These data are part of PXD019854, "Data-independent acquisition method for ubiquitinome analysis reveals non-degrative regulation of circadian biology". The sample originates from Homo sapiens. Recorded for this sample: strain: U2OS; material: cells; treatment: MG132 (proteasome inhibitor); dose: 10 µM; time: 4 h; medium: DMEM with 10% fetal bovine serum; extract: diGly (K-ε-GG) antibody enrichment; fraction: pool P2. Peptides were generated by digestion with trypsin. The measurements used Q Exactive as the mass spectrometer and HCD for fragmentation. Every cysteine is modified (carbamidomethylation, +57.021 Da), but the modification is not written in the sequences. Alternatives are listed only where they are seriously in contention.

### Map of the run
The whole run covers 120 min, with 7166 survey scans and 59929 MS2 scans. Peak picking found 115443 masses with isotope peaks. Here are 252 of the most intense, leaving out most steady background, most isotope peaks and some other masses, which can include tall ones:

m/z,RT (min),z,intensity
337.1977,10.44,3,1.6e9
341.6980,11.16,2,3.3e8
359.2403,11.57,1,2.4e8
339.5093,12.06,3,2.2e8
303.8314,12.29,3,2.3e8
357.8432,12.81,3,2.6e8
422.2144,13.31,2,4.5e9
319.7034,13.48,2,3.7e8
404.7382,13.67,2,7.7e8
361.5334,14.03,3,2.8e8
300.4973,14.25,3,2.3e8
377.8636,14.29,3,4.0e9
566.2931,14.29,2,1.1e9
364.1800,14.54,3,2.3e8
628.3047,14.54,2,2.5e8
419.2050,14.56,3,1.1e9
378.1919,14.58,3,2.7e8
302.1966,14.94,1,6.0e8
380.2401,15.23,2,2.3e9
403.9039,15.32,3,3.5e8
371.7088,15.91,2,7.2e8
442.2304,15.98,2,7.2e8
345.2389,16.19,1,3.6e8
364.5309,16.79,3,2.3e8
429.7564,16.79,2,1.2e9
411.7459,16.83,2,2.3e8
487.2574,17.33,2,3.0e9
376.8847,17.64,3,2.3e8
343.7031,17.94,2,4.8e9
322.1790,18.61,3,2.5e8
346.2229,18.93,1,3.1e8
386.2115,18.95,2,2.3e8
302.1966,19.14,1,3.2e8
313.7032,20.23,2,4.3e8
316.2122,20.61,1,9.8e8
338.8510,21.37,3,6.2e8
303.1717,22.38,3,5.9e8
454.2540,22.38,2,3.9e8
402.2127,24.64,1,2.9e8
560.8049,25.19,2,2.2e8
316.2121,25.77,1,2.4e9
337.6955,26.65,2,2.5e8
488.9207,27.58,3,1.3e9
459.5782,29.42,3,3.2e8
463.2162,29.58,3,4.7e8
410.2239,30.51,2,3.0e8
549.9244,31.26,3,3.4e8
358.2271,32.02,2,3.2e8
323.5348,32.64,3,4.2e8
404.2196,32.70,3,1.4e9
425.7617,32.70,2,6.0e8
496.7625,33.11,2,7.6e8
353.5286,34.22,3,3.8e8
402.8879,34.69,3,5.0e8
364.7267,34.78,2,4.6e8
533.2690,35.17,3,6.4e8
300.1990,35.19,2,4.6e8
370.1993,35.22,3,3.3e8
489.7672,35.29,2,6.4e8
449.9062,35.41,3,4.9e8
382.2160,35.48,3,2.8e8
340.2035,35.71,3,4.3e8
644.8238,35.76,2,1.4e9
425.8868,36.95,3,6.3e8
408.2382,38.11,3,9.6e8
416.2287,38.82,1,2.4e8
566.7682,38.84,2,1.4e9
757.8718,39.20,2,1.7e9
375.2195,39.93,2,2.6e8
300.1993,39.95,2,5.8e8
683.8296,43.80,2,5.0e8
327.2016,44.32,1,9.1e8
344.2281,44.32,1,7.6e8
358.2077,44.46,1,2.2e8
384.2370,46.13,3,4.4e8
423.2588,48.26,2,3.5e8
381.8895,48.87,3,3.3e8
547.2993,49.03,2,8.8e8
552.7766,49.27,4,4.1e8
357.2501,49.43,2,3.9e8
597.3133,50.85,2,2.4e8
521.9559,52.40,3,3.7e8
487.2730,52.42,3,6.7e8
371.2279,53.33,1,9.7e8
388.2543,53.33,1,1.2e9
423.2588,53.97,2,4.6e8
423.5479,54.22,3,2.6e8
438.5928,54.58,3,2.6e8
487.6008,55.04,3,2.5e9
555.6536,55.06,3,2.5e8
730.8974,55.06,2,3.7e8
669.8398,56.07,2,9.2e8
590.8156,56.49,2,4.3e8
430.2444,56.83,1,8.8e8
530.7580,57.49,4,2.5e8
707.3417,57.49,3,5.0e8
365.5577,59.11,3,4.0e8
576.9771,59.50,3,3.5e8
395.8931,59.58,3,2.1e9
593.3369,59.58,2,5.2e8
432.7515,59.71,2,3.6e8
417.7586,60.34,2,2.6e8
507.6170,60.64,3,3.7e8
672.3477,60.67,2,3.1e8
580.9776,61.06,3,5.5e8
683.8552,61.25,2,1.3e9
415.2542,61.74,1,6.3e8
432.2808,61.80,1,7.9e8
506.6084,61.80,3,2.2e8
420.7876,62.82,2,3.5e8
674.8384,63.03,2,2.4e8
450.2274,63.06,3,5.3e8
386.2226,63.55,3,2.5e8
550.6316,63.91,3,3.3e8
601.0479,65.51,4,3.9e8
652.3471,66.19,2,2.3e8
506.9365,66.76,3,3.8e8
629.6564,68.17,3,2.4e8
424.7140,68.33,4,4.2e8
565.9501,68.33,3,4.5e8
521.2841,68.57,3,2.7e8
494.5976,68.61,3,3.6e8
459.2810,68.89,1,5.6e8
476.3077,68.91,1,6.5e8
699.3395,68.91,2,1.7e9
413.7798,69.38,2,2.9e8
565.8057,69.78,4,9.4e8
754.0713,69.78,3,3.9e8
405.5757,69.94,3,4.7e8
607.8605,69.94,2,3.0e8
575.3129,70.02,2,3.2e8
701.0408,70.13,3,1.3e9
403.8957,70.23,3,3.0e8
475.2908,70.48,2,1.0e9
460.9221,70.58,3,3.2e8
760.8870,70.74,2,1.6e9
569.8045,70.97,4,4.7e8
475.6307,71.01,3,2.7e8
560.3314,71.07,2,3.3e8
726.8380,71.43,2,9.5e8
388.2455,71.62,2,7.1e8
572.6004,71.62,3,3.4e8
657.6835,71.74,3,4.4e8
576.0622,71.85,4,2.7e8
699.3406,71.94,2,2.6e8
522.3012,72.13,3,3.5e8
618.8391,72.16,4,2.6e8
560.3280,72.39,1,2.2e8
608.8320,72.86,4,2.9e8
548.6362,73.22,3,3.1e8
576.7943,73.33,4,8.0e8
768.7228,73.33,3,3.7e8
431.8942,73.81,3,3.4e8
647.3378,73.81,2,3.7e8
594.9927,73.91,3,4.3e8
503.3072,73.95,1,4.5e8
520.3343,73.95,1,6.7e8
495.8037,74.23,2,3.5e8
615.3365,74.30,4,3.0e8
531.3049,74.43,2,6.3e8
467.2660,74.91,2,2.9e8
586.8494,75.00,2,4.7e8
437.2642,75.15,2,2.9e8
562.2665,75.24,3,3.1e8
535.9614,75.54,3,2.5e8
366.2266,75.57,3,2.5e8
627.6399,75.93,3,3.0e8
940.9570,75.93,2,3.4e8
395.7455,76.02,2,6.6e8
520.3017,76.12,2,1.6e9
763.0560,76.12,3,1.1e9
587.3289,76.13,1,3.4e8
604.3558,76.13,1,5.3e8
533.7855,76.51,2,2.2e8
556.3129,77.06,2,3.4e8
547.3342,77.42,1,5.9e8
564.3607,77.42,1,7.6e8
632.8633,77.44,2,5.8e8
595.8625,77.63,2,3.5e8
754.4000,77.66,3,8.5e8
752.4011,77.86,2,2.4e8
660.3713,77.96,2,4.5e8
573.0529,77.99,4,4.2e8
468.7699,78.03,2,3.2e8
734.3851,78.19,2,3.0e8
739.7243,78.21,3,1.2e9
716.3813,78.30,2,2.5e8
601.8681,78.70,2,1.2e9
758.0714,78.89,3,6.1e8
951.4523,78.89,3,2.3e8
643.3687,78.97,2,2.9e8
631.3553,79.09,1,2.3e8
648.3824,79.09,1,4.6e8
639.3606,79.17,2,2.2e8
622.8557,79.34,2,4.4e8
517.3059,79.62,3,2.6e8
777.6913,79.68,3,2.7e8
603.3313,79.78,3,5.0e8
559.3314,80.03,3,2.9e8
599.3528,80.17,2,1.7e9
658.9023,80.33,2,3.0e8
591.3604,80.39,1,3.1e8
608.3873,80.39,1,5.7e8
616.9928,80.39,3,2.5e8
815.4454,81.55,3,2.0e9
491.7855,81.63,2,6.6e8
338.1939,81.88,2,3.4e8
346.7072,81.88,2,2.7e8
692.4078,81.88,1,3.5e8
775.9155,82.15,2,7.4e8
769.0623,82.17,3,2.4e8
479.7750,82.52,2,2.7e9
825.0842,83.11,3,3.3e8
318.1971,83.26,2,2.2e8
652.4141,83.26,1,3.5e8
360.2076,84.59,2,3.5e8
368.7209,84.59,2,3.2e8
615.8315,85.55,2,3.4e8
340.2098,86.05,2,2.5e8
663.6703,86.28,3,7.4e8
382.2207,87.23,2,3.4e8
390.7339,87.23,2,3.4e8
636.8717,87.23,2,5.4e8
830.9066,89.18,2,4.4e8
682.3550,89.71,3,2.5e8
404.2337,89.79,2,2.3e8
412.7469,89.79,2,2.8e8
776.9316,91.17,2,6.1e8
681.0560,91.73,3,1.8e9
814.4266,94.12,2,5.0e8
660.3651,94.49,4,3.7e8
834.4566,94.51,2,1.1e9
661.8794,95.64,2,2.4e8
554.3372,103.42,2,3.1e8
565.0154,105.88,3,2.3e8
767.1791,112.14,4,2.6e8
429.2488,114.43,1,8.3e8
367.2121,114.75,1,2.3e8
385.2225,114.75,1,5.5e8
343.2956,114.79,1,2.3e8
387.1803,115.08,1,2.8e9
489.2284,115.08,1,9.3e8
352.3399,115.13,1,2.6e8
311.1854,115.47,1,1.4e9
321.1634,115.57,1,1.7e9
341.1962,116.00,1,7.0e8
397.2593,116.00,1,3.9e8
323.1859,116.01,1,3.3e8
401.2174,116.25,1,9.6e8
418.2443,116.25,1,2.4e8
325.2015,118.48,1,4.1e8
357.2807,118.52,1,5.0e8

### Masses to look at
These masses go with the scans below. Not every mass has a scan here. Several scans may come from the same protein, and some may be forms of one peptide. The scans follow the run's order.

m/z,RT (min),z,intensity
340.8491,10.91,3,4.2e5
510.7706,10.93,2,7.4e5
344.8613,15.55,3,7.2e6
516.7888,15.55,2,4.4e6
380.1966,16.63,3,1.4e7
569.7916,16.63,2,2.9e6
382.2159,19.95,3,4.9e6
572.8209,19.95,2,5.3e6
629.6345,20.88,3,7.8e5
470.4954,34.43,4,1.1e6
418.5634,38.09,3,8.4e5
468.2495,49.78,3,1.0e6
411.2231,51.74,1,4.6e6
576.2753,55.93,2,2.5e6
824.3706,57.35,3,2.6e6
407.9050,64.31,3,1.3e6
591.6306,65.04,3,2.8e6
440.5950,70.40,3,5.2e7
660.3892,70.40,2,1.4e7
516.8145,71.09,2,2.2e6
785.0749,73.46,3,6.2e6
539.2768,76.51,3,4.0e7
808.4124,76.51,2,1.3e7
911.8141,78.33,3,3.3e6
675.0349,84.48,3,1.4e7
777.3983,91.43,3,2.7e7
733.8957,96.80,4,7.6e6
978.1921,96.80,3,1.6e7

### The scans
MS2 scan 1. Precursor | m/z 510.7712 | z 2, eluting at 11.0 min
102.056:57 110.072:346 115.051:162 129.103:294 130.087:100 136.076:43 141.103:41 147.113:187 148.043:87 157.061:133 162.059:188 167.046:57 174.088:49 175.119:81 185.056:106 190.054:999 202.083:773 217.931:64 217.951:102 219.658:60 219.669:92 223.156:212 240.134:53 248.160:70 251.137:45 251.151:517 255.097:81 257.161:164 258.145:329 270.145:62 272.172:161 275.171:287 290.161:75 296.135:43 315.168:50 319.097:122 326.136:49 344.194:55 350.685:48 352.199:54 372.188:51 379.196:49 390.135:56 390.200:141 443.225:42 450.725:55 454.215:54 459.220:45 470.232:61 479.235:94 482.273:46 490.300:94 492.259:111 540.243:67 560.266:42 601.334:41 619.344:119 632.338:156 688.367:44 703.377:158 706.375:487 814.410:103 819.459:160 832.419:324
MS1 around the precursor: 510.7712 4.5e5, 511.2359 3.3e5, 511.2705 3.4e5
Proposed sequence: SNISEK[+114.0429]TK - confident, 99%
Peak labels:
y1 147.113
y2 248.160
y3 490.300
y4 619.344
y5 706.375
y6 819.459
b2 202.083
b3 315.168
y1-18 129.103
y1-17 130.087
y4-18 601.334
y5-18 688.367
b2-17 185.056
a2 174.088
internal SEK[+114.0429] 459.220
internal SEK[+114.0429]T 560.266
immonium E 102.056

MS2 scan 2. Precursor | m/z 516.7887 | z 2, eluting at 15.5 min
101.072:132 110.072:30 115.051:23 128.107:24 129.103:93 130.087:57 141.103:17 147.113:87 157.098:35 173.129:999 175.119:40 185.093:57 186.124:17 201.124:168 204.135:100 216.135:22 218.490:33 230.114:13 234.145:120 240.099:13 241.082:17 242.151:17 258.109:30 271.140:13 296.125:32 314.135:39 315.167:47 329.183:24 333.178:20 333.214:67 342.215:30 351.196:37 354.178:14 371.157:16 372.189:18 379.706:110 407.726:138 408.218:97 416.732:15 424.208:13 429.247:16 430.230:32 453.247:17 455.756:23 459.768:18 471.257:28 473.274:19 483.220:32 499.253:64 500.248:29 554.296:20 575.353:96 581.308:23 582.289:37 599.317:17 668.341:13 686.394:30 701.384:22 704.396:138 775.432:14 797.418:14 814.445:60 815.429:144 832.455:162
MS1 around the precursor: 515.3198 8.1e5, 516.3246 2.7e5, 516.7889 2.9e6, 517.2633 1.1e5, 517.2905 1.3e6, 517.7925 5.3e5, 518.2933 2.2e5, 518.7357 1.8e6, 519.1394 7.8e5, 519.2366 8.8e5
Proposed sequence: SLQEK[+114.0429]VSK - confident, 99%
Peak labels:
y1 147.113
y2 234.145
y3 333.214
y4 575.353
y5 704.396
y6 832.455
y6^2+ 416.732
y7^2+ 473.274
b2 201.124
b3 329.183
y1-18 129.103
y1-17 130.087
y2-18 216.135
y6-18 814.445
y6-17 815.429
y6-18^2+ 407.726
y6-17^2+ 408.218
a2 173.129
internal QE-28 230.114
internal QE-18 240.099
internal LQ 242.151
internal QE 258.109
internal K[+114.0429]V 342.215
internal EK[+114.0429]-18 354.178
internal EK[+114.0429] 372.189
internal K[+114.0429]VS 429.247
internal EK[+114.0429]V-18 453.247
internal EK[+114.0429]V 471.257
internal QEK[+114.0429] 500.248
internal QEK[+114.0429]V 599.317
immonium Q 101.072

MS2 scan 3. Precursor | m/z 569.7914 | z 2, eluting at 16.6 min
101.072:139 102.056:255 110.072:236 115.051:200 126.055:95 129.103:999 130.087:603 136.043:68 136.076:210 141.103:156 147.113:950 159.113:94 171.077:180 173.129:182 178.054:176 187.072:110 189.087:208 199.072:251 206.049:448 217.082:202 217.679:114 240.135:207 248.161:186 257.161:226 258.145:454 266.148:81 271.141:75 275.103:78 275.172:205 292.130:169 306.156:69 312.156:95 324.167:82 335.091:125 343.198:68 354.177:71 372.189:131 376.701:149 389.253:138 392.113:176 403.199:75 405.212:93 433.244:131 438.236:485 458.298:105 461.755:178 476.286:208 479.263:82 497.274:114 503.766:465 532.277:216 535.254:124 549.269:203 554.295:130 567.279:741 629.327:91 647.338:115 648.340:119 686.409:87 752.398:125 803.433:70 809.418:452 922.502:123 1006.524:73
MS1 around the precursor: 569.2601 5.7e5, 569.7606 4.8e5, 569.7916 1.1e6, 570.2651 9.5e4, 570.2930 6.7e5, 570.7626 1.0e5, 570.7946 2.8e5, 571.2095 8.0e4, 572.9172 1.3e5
Proposed sequence: ESLK[+114.0429]EYQK - confident, 99%
Peak labels:
y1 147.113
y2 275.172
y3 438.236
y4 567.279
y5 809.418
y5^2+ 405.212
y6 922.502
y6^2+ 461.755
b2 217.082
y1-18 129.103
y1-17 130.087
y2-18 257.161
y2-17 258.145
y4-18 549.269
b2-18 199.072
b3-18 312.156
b4-18 554.295
a1 102.056
a2 189.087
internal YQ 292.130
internal K[+114.0429]E-18 354.177
internal K[+114.0429]E 372.189
internal K[+114.0429]EY 535.254
internal LK[+114.0429]EY 648.340
immonium Q 101.072
immonium Y 136.076

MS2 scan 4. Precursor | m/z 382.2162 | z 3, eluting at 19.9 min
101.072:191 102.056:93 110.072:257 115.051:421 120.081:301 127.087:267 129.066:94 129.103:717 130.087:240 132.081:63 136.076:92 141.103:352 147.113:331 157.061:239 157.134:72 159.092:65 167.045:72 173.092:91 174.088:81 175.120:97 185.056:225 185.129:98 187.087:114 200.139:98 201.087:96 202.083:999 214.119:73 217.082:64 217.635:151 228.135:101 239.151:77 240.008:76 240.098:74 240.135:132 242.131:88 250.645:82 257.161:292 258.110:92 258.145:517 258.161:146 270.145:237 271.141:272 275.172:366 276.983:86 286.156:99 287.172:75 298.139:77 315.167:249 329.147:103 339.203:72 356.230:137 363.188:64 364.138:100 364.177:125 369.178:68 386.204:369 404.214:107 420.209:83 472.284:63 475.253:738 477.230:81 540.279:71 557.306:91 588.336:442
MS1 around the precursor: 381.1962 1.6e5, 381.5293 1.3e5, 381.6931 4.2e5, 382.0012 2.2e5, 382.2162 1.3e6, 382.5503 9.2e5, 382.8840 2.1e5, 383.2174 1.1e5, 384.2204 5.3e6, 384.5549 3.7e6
Proposed sequence: SNLK[+114.0429]IAEQK - confident, 99%
Peak labels:
y1 147.113
y2 275.172
y3 404.214
y4 475.253
y5 588.336
y7^2+ 472.284
b2 202.083
b3 315.167
b4 557.306
y1-18 129.103
y1-17 130.087
y2-18 257.161
y2-17 258.145
y3-18 386.204
y5-17^2+ 286.156
b2-17 185.056
b3-17 298.139
b4-17 540.279
a2 174.088
a3 287.172
internal IA-28 157.134
internal AE-28 173.092
internal IA 185.129
internal NL-28 200.139
internal AE 201.087
internal NL 228.135
internal EQ-18 240.098
internal EQ 258.110
internal AEQ 329.147
internal LK[+114.0429] 356.230
immonium Q 101.072
immonium E 102.056

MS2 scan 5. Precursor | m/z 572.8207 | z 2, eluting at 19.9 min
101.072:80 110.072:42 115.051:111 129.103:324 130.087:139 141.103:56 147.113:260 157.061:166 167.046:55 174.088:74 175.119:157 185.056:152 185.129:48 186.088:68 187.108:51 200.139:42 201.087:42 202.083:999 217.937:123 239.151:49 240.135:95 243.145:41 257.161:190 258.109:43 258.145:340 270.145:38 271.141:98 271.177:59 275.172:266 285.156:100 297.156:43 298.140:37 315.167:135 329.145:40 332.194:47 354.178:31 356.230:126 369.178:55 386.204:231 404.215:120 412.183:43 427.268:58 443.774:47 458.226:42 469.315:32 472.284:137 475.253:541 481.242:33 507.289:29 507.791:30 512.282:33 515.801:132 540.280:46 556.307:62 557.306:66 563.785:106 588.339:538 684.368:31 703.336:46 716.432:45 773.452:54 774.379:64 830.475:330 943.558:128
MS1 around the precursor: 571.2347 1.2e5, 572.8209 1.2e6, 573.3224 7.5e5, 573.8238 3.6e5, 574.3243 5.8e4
Same neutral mass as scan 4, in a different charge state and at about the same time. Recurring here: that scan's b3, b4, y1, y2, y3, y4, y5 and y7^2+.
Proposed sequence: SNLK[+114.0429]IAEQK - confident, 99%
Peak labels:
y1 147.113
y2 275.172
y3 404.215
y4 475.253
y5 588.339
y6 830.475
y7 943.558
y7^2+ 472.284
b2 202.083
b3 315.167
b4 557.306
y1-18 129.103
y1-17 130.087
y2-18 257.161
y2-17 258.145
y3-18 386.204
y4-17 458.226
b2-17 185.056
b3-18 297.156
b3-17 298.140
b4-17 540.280
a2 174.088
internal IA 185.129
internal AE 201.087
internal EQ 258.109
internal AEQ 329.145
internal LK[+114.0429] 356.230
internal K[+114.0429]IA 427.268
internal LK[+114.0429]I 469.315
internal K[+114.0429]IAE 556.307
immonium Q 101.072

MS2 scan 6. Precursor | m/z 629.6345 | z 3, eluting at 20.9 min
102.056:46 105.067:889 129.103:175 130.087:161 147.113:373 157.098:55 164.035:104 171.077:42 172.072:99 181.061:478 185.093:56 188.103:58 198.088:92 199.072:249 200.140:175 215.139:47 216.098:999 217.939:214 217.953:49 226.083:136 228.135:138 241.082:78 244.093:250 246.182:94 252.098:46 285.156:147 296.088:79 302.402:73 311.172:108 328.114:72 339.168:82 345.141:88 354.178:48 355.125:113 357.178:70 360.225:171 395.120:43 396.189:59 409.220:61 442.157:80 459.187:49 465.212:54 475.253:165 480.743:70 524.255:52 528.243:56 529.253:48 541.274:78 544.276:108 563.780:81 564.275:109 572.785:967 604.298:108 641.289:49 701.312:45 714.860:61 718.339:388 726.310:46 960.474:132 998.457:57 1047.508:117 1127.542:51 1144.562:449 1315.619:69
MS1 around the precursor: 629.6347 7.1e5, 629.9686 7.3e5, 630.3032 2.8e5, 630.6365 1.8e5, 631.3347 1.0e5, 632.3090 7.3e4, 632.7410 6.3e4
Proposed sequence: SQENLGNPSK[+114.0429]NEDNVK - confident, 99%
Peak labels:
y1 147.113
y2 246.182
y3 360.225
y4 475.253
y5 604.298
y6 718.339
y7 960.474
y7^2+ 480.743
y8 1047.508
y8^2+ 524.255
y9 1144.562
y9^2+ 572.785
y11 1315.619
y12^2+ 714.860
b2 216.098
b3 345.141
b4 459.187
y1-18 129.103
y1-17 130.087
y6-17 701.312
y9-17 1127.542
y9-18^2+ 563.780
y9-17^2+ 564.275
b2-18 198.088
b2-17 199.072
b3-17 328.114
b4-17 442.157
b7-17 726.310
a2 188.103
internal PS-28 157.098
internal GN 172.072
internal PS 185.093
internal NL-28 200.140
internal EN-18 226.083
internal NL 228.135
internal EN 244.093
internal NLG 285.156
internal ENL-18 339.168
internal ENL 357.178
internal NPSK[+114.0429] 541.274
immonium E 102.056

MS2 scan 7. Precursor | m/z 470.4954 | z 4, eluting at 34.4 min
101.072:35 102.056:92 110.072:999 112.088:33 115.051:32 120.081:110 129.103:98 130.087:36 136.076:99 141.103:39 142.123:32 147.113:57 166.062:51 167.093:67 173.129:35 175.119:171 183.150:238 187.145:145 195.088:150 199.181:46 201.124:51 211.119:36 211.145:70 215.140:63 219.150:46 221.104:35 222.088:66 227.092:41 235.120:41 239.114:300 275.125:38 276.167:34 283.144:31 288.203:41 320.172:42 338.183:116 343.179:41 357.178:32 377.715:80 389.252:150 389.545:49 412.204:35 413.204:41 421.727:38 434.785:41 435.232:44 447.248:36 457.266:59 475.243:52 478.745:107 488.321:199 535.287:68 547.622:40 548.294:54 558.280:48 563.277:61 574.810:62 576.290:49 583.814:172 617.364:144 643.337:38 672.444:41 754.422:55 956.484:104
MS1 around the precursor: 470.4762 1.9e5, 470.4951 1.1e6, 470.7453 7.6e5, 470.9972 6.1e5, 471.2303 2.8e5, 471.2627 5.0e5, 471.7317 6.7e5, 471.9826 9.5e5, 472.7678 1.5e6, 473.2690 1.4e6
Proposed sequence: unidentified

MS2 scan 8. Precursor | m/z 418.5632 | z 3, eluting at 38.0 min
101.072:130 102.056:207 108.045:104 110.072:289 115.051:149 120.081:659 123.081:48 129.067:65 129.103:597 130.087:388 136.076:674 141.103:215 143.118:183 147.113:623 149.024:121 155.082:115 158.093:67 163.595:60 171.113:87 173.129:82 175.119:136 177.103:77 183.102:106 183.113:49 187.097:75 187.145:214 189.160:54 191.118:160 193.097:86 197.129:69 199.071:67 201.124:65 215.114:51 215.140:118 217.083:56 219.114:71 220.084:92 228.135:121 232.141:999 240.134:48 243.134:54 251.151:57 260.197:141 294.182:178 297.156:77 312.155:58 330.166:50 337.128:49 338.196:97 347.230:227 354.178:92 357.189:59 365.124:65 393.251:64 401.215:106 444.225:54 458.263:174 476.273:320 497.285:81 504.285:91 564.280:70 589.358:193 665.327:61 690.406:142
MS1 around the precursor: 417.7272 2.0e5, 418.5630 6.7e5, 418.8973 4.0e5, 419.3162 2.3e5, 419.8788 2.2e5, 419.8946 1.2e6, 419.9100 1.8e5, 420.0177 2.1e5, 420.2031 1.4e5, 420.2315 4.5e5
Proposed sequence: K[+114.0429]TGYTLESLK - confident, 99%
Peak labels:
y1 147.113
y2 260.197
y3 347.230
y4 476.273
y5 589.358
y6 690.406
b3 401.215
b4 564.280
b5 665.327
y1-18 129.103
y1-17 130.087
y4-18 458.263
b2-18^2+ 163.595
internal LES-18 312.155
internal LES 330.166
immonium E 102.056
immonium Y 136.076

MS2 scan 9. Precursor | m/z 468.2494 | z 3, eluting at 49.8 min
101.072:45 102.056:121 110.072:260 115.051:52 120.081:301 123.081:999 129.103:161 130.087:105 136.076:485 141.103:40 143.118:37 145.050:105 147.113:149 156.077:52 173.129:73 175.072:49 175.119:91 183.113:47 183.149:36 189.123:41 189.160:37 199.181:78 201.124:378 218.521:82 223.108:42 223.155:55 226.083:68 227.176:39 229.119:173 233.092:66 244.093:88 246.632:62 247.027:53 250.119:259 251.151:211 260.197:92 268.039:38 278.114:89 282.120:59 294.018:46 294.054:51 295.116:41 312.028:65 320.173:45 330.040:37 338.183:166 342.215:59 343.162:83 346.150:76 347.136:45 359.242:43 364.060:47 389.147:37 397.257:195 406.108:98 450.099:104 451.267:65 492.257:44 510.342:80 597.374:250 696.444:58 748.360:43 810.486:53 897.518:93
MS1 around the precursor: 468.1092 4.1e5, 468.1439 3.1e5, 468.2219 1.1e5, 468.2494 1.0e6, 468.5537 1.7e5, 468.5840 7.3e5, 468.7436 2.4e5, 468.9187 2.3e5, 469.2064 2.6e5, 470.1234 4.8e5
Proposed sequence: VENYSNVSIHLK - confident, 99%
Peak labels:
y1 147.113
y2 260.197
y3 397.257
y4 510.342
y5 597.374
y6 696.444
y7 810.486
y8 897.518
b2 229.119
b3 343.162
y1-18 129.103
y1-17 130.087
a2 201.124
internal SIH-18 320.173
internal SIH 338.183
internal SIHL 451.267
immonium E 102.056
immonium H 110.072
immonium Y 136.076

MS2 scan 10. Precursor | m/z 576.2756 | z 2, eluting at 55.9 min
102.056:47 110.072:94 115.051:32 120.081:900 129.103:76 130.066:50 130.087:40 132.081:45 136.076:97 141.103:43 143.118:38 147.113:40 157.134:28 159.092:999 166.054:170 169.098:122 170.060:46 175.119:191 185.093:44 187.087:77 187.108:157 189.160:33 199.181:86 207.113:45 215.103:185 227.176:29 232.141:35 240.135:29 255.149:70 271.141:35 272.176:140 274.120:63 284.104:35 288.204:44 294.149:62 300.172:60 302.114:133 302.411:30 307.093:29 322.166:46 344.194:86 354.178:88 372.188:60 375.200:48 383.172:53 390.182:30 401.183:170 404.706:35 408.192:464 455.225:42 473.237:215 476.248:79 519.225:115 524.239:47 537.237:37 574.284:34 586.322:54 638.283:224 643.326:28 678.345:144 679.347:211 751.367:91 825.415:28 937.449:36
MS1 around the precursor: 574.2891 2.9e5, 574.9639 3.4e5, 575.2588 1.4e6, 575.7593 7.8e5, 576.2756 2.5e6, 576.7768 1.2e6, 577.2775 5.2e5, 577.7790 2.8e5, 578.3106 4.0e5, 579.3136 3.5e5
Proposed sequence: VDWLTEK[+114.0429]M[+15.9949] - confident, 99%
Peak labels:
y1 166.054
y2 408.192
y3 537.237
y4 638.283
y5 751.367
y6 937.449
b2 215.103
b3 401.183
y2-64 344.194
y2-18 390.182
y3-64 473.237
y3-18 519.225
y4-64 574.284
b3-18 383.172
a2 187.108
internal LTEK[+114.0429] 586.322
immonium E 102.056
immonium W 159.092

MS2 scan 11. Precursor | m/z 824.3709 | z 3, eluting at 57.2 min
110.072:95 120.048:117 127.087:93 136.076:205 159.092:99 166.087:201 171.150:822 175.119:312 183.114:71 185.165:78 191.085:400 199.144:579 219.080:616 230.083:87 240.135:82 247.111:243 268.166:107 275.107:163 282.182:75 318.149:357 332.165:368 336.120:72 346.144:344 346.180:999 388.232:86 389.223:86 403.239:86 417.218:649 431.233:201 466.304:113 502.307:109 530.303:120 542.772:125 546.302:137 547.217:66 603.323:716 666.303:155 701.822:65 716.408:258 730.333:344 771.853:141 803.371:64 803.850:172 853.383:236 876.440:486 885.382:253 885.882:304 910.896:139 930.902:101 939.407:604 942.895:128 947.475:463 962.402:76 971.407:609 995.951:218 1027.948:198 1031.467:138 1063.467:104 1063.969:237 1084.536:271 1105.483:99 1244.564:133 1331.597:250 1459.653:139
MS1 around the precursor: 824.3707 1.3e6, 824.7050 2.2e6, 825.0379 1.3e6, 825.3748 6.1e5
Proposed sequence: VVM[+15.9949]ALGDYM[+15.9949]GASCHACIGGTNVR - confident, 99%
Peak labels:
y1 175.119
y3 388.232
y5 546.302
y6 603.323
y7 716.408
y8 876.440
y9 947.475
y10 1084.536
y10^2+ 542.772
y11 1244.564
y12 1331.597
y12^2+ 666.303
y13^2+ 701.822
y14 1459.653
y14^2+ 730.333
y15^2+ 803.850
y16^2+ 885.382
y17^2+ 942.895
y18^2+ 971.407
y19^2+ 1027.948
y20^2+ 1063.467
b2 199.144
b3 346.180
b4 417.218
b5 530.303
y15-64^2+ 771.853
y16-64^2+ 853.383
y17-64^2+ 910.896
y18-64^2+ 939.407
y18-18^2+ 962.402
y19-64^2+ 995.951
y20-64^2+ 1031.467
b3-64 282.182
b5-64 466.304
a2 171.150
a4 389.223
a5 502.307
internal M[+15.9949]A-28 191.085
internal M[+15.9949]A 219.080
internal VM[+15.9949] 247.111
internal VM[+15.9949]A 318.149
internal M[+15.9949]AL 332.165
internal GDY 336.120
internal VM[+15.9949]AL 431.233
immonium H 110.072
immonium Y 136.076
y16^2+ isotope 885.882
y20^2+ isotope 1063.969

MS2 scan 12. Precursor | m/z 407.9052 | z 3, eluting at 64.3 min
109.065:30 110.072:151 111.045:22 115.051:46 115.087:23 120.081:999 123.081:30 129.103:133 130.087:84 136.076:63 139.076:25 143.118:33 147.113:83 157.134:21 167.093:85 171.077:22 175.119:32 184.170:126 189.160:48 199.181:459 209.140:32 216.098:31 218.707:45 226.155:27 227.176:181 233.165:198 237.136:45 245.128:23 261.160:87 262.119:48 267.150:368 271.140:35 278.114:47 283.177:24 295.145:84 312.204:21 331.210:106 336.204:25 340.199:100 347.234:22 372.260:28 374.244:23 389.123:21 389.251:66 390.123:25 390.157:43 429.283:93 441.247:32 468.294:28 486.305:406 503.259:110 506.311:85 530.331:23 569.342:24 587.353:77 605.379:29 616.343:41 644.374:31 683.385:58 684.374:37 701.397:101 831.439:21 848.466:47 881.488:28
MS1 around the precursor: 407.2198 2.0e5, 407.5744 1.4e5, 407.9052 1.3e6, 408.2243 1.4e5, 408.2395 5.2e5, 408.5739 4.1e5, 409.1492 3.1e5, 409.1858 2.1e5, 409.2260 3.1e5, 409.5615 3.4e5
Proposed sequence: ILFFNTPK[+114.0429]K - confident, 99%
Peak labels:
y1 147.113
y2 389.251
y3 486.305
y4 587.353
y5 701.397
y6 848.466
b2 227.176
b3 374.244
y1-18 129.103
y1-17 130.087
y3-18 468.294
y4-18 569.342
y5-18 683.385
y5-17 684.374
y6-17 831.439
a2 199.181
internal NT 216.098
internal LF-28 233.165
internal LF 261.160
internal FN 262.119
internal FF-28 267.150
internal FF 295.145
internal PK[+114.0429]-28 312.204
internal PK[+114.0429] 340.199
internal TPK[+114.0429] 441.247
immonium F 120.081

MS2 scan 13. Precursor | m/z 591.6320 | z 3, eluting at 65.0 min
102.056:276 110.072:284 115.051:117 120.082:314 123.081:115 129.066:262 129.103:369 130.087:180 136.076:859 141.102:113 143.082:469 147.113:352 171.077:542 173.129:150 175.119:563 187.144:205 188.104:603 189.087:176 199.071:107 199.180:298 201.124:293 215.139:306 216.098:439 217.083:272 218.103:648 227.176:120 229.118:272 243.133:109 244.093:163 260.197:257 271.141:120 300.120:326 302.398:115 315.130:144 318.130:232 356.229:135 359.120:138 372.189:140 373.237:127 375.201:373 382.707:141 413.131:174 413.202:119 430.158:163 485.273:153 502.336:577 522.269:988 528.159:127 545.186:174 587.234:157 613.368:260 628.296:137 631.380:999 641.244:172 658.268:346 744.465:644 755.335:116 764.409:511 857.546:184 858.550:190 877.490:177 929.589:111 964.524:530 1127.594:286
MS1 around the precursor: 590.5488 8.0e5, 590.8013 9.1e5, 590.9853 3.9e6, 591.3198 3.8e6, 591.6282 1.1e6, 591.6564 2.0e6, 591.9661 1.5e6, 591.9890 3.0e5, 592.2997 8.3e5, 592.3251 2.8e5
Proposed sequence: NTSETLYSLK[+114.0429]FAER - confident, 99%
Peak labels:
y1 175.119
y3 375.201
y3^2+ 188.104
y4 522.269
y5 764.409
y5^2+ 382.707
y6 877.490
y7 964.524
y8 1127.594
b2 216.098
b2-17 199.071
b6-18 628.296
internal TSE-18 300.120
internal TSE 318.130
immonium E 102.056
immonium F 120.082
immonium Y 136.076

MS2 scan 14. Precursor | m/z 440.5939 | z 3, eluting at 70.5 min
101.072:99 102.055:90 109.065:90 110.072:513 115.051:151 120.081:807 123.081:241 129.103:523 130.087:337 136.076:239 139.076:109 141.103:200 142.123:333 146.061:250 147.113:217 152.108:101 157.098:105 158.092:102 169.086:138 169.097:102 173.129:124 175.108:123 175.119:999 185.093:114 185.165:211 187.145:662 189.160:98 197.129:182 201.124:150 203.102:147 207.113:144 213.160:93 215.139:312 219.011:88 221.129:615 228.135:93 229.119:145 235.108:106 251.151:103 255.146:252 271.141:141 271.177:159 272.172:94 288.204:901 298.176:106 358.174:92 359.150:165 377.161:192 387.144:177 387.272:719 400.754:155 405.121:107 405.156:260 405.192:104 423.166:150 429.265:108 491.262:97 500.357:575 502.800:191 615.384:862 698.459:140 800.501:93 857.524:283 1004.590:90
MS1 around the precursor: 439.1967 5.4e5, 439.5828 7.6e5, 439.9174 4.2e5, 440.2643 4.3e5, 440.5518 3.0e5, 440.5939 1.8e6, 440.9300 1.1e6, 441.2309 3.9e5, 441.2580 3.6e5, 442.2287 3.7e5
Proposed sequence: ITTFK[+114.0429]DLVIR - confident, 99%
Peak labels:
y1 175.119
y2 288.204
y3 387.272
y4 500.357
y5 615.384
y6 857.524
y6^2+ 429.265
y7 1004.590
y7^2+ 502.800
b2 215.139
y1-17 158.092
y2-17 271.177
b2-18 197.129
b3-18 298.176
a2 187.145
internal TT-28 175.108
internal TT-18 185.093
internal LV-28 185.165
internal DL-28 201.124
internal TT 203.102
internal LV 213.160
internal DL 229.119
internal K[+114.0429]D 358.174
internal TFK[+114.0429] 491.262
immonium F 120.081

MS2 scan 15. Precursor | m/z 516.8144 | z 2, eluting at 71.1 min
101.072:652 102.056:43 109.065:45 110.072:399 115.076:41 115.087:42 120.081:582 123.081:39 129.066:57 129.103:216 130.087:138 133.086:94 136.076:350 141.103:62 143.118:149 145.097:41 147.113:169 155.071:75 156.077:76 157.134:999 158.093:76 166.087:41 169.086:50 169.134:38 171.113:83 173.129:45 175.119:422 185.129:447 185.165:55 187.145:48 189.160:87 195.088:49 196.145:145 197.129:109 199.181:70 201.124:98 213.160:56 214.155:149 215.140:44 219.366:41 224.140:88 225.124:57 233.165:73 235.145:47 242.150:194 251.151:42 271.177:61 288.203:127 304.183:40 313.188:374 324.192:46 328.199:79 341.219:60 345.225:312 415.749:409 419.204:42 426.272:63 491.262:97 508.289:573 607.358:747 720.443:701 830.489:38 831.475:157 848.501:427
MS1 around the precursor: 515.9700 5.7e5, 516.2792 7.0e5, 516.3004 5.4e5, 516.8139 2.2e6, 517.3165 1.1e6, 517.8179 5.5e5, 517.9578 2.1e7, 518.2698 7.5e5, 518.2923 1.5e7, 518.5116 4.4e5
Proposed sequence: ALQIVYGIR - confident, 99%
Peak labels:
y1 175.119
y2 288.203
y3 345.225
y4 508.289
y5 607.358
y5^2+ 304.183
y6 720.443
y7 848.501
b2 185.129
b3 313.188
b4 426.272
y1-17 158.093
y2-17 271.177
y3-17 328.199
y4-17 491.262
y7-17 831.475
a2 157.134
internal GI-28 143.118
internal GI 171.113
internal IV-28 185.165
internal IV 213.160
internal LQ-28 214.155
internal LQ 242.150
internal QIV 341.219
immonium Q 101.072
immonium Y 136.076

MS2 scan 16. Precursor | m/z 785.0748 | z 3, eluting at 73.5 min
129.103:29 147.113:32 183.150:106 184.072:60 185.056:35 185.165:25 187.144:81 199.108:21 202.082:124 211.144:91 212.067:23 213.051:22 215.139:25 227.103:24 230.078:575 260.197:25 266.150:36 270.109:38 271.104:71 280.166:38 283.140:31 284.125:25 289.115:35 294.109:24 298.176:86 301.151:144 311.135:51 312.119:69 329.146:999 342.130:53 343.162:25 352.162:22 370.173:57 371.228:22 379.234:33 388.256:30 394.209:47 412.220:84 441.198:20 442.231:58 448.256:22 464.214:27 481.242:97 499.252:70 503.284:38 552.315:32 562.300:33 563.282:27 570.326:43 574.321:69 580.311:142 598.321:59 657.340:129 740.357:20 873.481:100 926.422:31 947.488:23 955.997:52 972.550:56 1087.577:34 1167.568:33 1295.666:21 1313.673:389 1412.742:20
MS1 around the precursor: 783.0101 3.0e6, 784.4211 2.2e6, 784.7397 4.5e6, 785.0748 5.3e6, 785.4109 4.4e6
Proposed sequence: NDVLPLSNSVPEDVGK[+114.0429]ADQLK at M+1 - confident, 99%
Peak labels:
y1 147.113
y2 260.197
y3 388.256
y4 503.284
y5 574.321
y7 873.481
y8 972.550
y9 1087.577
y11 1313.673
y11^2+ 657.340
y12 1412.742
y17^2+ 955.997
b2 230.078
b3 329.146
b4 442.231
y1-18 129.103
y3-17 371.228
y11-18 1295.666
y17-17^2+ 947.488
b2-18 212.067
b2-17 213.051
b3-18 311.135
b3-17 312.119
a2 202.082
a3 301.151
internal LP-28 183.150
internal PE-28 199.108
internal LP 211.144
internal PE 227.103
internal SNS-18 271.104
internal PLS-18 280.166
internal SNS 289.115
internal PLS 298.176
internal PED 342.130
internal PLSN 412.220
internal VPED 441.198
internal PLSNS 499.252
internal PLSNSV 598.321
internal PEDVGK[+114.0429] 740.357

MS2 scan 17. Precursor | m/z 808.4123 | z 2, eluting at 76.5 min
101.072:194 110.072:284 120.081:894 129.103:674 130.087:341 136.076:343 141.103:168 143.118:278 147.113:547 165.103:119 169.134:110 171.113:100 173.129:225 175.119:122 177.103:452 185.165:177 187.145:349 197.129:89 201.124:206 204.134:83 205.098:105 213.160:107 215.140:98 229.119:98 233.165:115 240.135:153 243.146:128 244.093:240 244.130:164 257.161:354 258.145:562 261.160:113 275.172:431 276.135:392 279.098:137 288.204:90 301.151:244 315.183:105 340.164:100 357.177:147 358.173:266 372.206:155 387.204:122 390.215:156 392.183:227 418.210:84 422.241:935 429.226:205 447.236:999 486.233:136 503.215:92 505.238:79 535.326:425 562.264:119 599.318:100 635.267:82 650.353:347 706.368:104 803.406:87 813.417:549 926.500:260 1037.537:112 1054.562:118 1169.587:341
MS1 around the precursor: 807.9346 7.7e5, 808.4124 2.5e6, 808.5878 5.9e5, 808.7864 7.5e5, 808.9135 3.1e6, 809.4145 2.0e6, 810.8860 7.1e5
Proposed sequence: GFK[+114.0429]DQIYDIFQK - confident, 99%
Peak labels:
y1 147.113
y2 275.172
y3 422.241
y4 535.326
y5 650.353
y6 813.417
y7 926.500
y8 1054.562
y9 1169.587
y10^2+ 706.368
b2 205.098
b3 447.236
b4 562.264
b6 803.406
y1-18 129.103
y1-17 130.087
y2-18 257.161
y2-17 258.145
y8-17 1037.537
b3-18 429.226
a2 177.103
internal DI-28 201.124
internal DI 229.119
internal IF-28 233.165
internal DQ 244.093
internal IF 261.160
internal FQ 276.135
internal YD 279.098
internal DQI 357.177
internal K[+114.0429]D 358.173
internal FK[+114.0429] 390.215
internal IYD 392.183
internal K[+114.0429]DQ 486.233
internal K[+114.0429]DQI 599.318
immonium Q 101.072
immonium F 120.081
immonium Y 136.076

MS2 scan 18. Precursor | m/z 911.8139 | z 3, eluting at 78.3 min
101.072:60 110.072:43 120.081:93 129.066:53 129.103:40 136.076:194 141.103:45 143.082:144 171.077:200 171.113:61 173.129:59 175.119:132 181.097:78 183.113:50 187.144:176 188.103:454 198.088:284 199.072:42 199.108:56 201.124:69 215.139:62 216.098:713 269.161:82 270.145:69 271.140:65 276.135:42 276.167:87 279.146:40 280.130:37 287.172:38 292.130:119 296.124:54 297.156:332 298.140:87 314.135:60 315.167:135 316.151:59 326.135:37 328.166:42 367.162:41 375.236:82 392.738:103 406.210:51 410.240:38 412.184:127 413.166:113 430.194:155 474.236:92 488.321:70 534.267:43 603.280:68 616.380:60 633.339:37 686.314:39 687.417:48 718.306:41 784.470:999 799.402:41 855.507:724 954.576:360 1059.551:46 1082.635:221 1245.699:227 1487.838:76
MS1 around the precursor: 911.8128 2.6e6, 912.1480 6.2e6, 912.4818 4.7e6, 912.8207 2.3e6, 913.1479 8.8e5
Proposed sequence: NTVDPTFQETLK[+114.0429]YQVAPAQLVTR - confident, 99%
Peak labels:
y1 175.119
y2 276.167
y3 375.236
y4 488.321
y5 616.380
y6 687.417
y7 784.470
y7^2+ 392.738
y8 855.507
y9 954.576
y10 1082.635
y11 1245.699
y12 1487.838
b2 216.098
b3 315.167
b4 430.194
b2-18 198.088
b2-17 199.072
b3-18 297.156
b3-17 298.140
b4-18 412.184
b4-17 413.166
a2 188.103
a3 287.172
internal VA 171.113
internal TV-28 173.129
internal PT-18 181.097
internal TV-18 183.113
internal TL-28 187.144
internal PT 199.108
internal TV 201.124
internal TL 215.139
internal FQ 276.135
internal YQ 292.130
internal DPT-18 296.124
internal DPT 314.135
internal TVD 316.151
internal K[+114.0429]Y 406.210
internal PAQL 410.240
internal PTFQ 474.236
internal K[+114.0429]YQ 534.267
internal PTFQE 603.280
internal K[+114.0429]YQV 633.339
immonium Q 101.072
immonium F 120.081
immonium Y 136.076

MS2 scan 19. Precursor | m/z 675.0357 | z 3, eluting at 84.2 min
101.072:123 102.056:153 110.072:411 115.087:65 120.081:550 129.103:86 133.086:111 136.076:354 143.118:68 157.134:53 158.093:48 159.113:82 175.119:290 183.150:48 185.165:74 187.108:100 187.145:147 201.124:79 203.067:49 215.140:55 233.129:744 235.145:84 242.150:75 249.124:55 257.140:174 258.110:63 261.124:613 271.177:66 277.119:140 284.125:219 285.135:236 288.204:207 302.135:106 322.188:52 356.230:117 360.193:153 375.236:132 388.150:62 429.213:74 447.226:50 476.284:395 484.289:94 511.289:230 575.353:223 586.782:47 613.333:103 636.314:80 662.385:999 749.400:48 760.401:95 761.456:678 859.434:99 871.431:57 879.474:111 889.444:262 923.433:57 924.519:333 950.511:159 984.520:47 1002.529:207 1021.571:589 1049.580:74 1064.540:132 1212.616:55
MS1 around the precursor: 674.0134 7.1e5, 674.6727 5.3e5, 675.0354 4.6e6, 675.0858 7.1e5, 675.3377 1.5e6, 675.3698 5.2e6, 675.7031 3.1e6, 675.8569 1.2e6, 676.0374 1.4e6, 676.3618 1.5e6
Proposed sequence: K[+114.0429]LQEFELPYVSVTSLR - confident, 99%
Peak labels:
y1 175.119
y2 288.204
y3 375.236
y4 476.284
y5 575.353
y6 662.385
y7 761.456
y8 924.519
y9 1021.571
y9^2+ 511.289
b2 356.230
b3 484.289
b4 613.333
b5 760.401
b6 889.444
b7 1002.529
y1-17 158.093
y2-17 271.177
b6-18 871.431
b7-18 984.520
internal VS-28 159.113
internal VS 187.108
internal VT 201.124
internal PY-28 233.129
internal LQ 242.150
internal EF-28 249.124
internal QE 258.110
internal PY 261.124
internal EF 277.119
internal PYV 360.193
internal PYVS 447.226
immonium Q 101.072
immonium E 102.056
immonium F 120.081
immonium Y 136.076

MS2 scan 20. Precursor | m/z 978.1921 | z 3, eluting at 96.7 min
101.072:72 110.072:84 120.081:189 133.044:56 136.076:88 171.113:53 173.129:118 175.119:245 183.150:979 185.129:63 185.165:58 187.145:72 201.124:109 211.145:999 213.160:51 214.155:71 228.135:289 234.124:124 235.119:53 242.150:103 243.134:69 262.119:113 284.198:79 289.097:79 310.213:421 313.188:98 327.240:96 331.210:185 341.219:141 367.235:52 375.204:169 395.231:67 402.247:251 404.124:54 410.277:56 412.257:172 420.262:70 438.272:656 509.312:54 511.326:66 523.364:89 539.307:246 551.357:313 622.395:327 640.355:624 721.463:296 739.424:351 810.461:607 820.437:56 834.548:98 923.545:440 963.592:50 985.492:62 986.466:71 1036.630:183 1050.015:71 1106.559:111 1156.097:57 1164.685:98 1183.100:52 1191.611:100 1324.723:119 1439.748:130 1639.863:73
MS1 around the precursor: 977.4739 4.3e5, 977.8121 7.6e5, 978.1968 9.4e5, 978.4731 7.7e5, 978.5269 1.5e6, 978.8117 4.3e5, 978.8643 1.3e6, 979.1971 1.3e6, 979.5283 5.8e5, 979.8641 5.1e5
Proposed sequence: PIVQIAVIENSESLDCQLLAVTHAGVR - confident, 99%
Peak labels:
y1 175.119
y3 331.210
y4 402.247
y5 539.307
y6 640.355
y7 739.424
y8 810.461
y9 923.545
y10 1036.630
y12 1324.723
y13 1439.748
y15 1639.863
y15^2+ 820.437
y18^2+ 985.492
y19^2+ 1050.015
y20^2+ 1106.559
y21^2+ 1156.097
y22^2+ 1191.611
b2 211.145
b3 310.213
b4 438.272
b5 551.357
b6 622.395
b7 721.463
b8 834.548
b9 963.592
y22-17^2+ 1183.100
b4-18 420.262
a2 183.150
a4 410.277
a5 523.364
internal AV 171.113
internal SL-28 173.129
internal IA 185.129
internal IV-28 185.165
internal SL 201.124
internal IV 213.160
internal QI-28 214.155
internal VQ 228.135
internal QI 242.150
internal IE 243.134
internal IAV 284.198
internal CQ 289.097
internal QIA 313.188
internal IVQ 341.219
internal DCQ 404.124
internal VQIA 412.257
immonium Q 101.072
immonium H 110.072
immonium C(cam) 133.044

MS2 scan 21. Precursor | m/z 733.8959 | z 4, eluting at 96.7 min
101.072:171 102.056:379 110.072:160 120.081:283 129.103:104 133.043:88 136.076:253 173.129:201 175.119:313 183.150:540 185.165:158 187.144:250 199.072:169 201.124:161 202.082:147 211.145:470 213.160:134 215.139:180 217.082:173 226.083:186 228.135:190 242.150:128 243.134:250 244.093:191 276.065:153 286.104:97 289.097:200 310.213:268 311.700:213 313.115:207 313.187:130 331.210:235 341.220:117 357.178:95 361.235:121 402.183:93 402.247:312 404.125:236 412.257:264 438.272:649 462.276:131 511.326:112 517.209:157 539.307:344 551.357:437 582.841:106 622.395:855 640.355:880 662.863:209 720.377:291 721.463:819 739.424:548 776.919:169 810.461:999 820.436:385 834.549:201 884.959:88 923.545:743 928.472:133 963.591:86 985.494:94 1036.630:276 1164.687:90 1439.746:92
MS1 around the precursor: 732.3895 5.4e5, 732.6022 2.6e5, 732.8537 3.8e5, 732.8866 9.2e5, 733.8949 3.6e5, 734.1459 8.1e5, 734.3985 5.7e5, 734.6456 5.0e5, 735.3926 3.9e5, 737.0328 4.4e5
Same neutral mass as scan 20, at another charge and at about the same time. Shared peaks include scan 20's y6, y7, y8, y9, y10, y13, y15^2+ and y18^2+.
Proposed sequence: PIVQIAVIENSESLDCQLLAVTHAGVR - confident, 99%
Peak labels:
y1 175.119
y3 331.210
y4 402.247
y5 539.307
y6 640.355
y7 739.424
y8 810.461
y9 923.545
y9^2+ 462.276
y10 1036.630
y11 1164.687
y12^2+ 662.863
y13 1439.746
y13^2+ 720.377
y14^2+ 776.919
y15^2+ 820.436
y16^2+ 884.959
y17^2+ 928.472
y18^2+ 985.494
b2 211.145
b3 310.213
b4 438.272
b5 551.357
b6 622.395
b7 721.463
b8 834.549
b9 963.591
a2 183.150
internal SL-28 173.129
internal IV-28 185.165
internal SE-18 199.072
internal SL 201.124
internal NS 202.082
internal IV 213.160
internal IE-28 215.139
internal SE 217.082
internal EN-18 226.083
internal VQ 228.135
internal QI 242.150
internal IE 243.134
internal EN 244.093
internal DC 276.065
internal CQ 289.097
internal QIA 313.187
internal IVQ 341.220
internal IEN 357.178
internal CQL 402.183
internal DCQ 404.125
internal VQIA 412.257
internal LDCQ 517.209
immonium Q 101.072
immonium E 102.056
immonium H 110.072
immonium C(cam) 133.043

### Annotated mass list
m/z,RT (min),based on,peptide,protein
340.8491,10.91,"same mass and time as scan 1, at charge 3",SNISEK[+114.0429]TK,NUF2
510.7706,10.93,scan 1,SNISEK[+114.0429]TK,NUF2
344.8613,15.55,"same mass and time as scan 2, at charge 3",SLQEK[+114.0429]VSK,SNX17
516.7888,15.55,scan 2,SLQEK[+114.0429]VSK,SNX17
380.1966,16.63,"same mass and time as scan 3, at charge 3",ESLK[+114.0429]EYQK,NUP155
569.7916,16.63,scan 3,ESLK[+114.0429]EYQK,NUP155
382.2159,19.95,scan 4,SNLK[+114.0429]IAEQK,SGTB
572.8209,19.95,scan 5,SNLK[+114.0429]IAEQK,SGTB
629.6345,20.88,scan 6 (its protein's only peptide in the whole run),SQENLGNPSK[+114.0429]NEDNVK,FAM234A (rests on one peptide)
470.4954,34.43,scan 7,no label,-
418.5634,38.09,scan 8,K[+114.0429]TGYTLESLK,CCNA2
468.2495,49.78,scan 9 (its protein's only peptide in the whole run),VENYSNVSIHLK,CCDC82 (rests on one peptide)
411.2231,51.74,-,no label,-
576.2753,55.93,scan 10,VDWLTEK[+114.0429]M[+15.9949],EIF4A1 (or a close relative)
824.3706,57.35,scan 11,VVM[+15.9949]ALGDYM[+15.9949]GASCHACIGGTNVR,EIF4A1
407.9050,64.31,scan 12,ILFFNTPK[+114.0429]K,PSMD8
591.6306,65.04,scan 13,NTSETLYSLK[+114.0429]FAER,KIFC3
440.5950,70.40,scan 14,ITTFK[+114.0429]DLVIR,NUP155
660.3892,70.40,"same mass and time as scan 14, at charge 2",ITTFK[+114.0429]DLVIR,NUP155
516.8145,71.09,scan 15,ALQIVYGIR,NUF2
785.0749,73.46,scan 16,NDVLPLSNSVPEDVGK[+114.0429]ADQLK at M+1,SGTB
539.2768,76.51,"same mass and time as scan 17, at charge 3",GFK[+114.0429]DQIYDIFQK,EIF4A1
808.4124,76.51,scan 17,GFK[+114.0429]DQIYDIFQK,EIF4A1
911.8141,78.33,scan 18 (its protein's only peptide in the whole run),NTVDPTFQETLK[+114.0429]YQVAPAQLVTR,SYTL3 (rests on one peptide)
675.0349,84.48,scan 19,K[+114.0429]LQEFELPYVSVTSLR,SNX17
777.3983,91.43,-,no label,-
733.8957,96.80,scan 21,PIVQIAVIENSESLDCQLLAVTHAGVR,NUP155
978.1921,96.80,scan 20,PIVQIAVIENSESLDCQLLAVTHAGVR,NUP155

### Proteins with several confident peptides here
- Scans 1 and 15: 2 peptides of Kinetochore protein Nuf2 (NUF2, Q9BZD4). These scans cover residues 52-60 and 214-221 of its 464 residues.
- Scans 2 and 19: 2 peptides of Sorting nexin-17 (SNX17, Q15036). These scans cover residues 178-193 and 249-256 of its 470 residues.
- Scans 3, 14, 20 and 21: 3 peptides of Nuclear pore complex protein Nup155 (NUP155, O75694). These scans cover residues 341-367, 820-829 and 899-906 of its 1391 residues.
- Scans 4, 5 and 16: 2 peptides of Small glutamine-rich tetratricopeptide repeat-containing protein beta (SGTB, Q96EQ0). These scans cover residues 69-89 and 191-199 of its 304 residues.
- Scans 10, 11 and 17: 3 peptides of Eukaryotic initiation factor 4A-I (EIF4A1, P60842). These scans cover residues 119-141, 191-202 and 285-292 of its 406 residues. 1 of the peptides could also come from a close relative.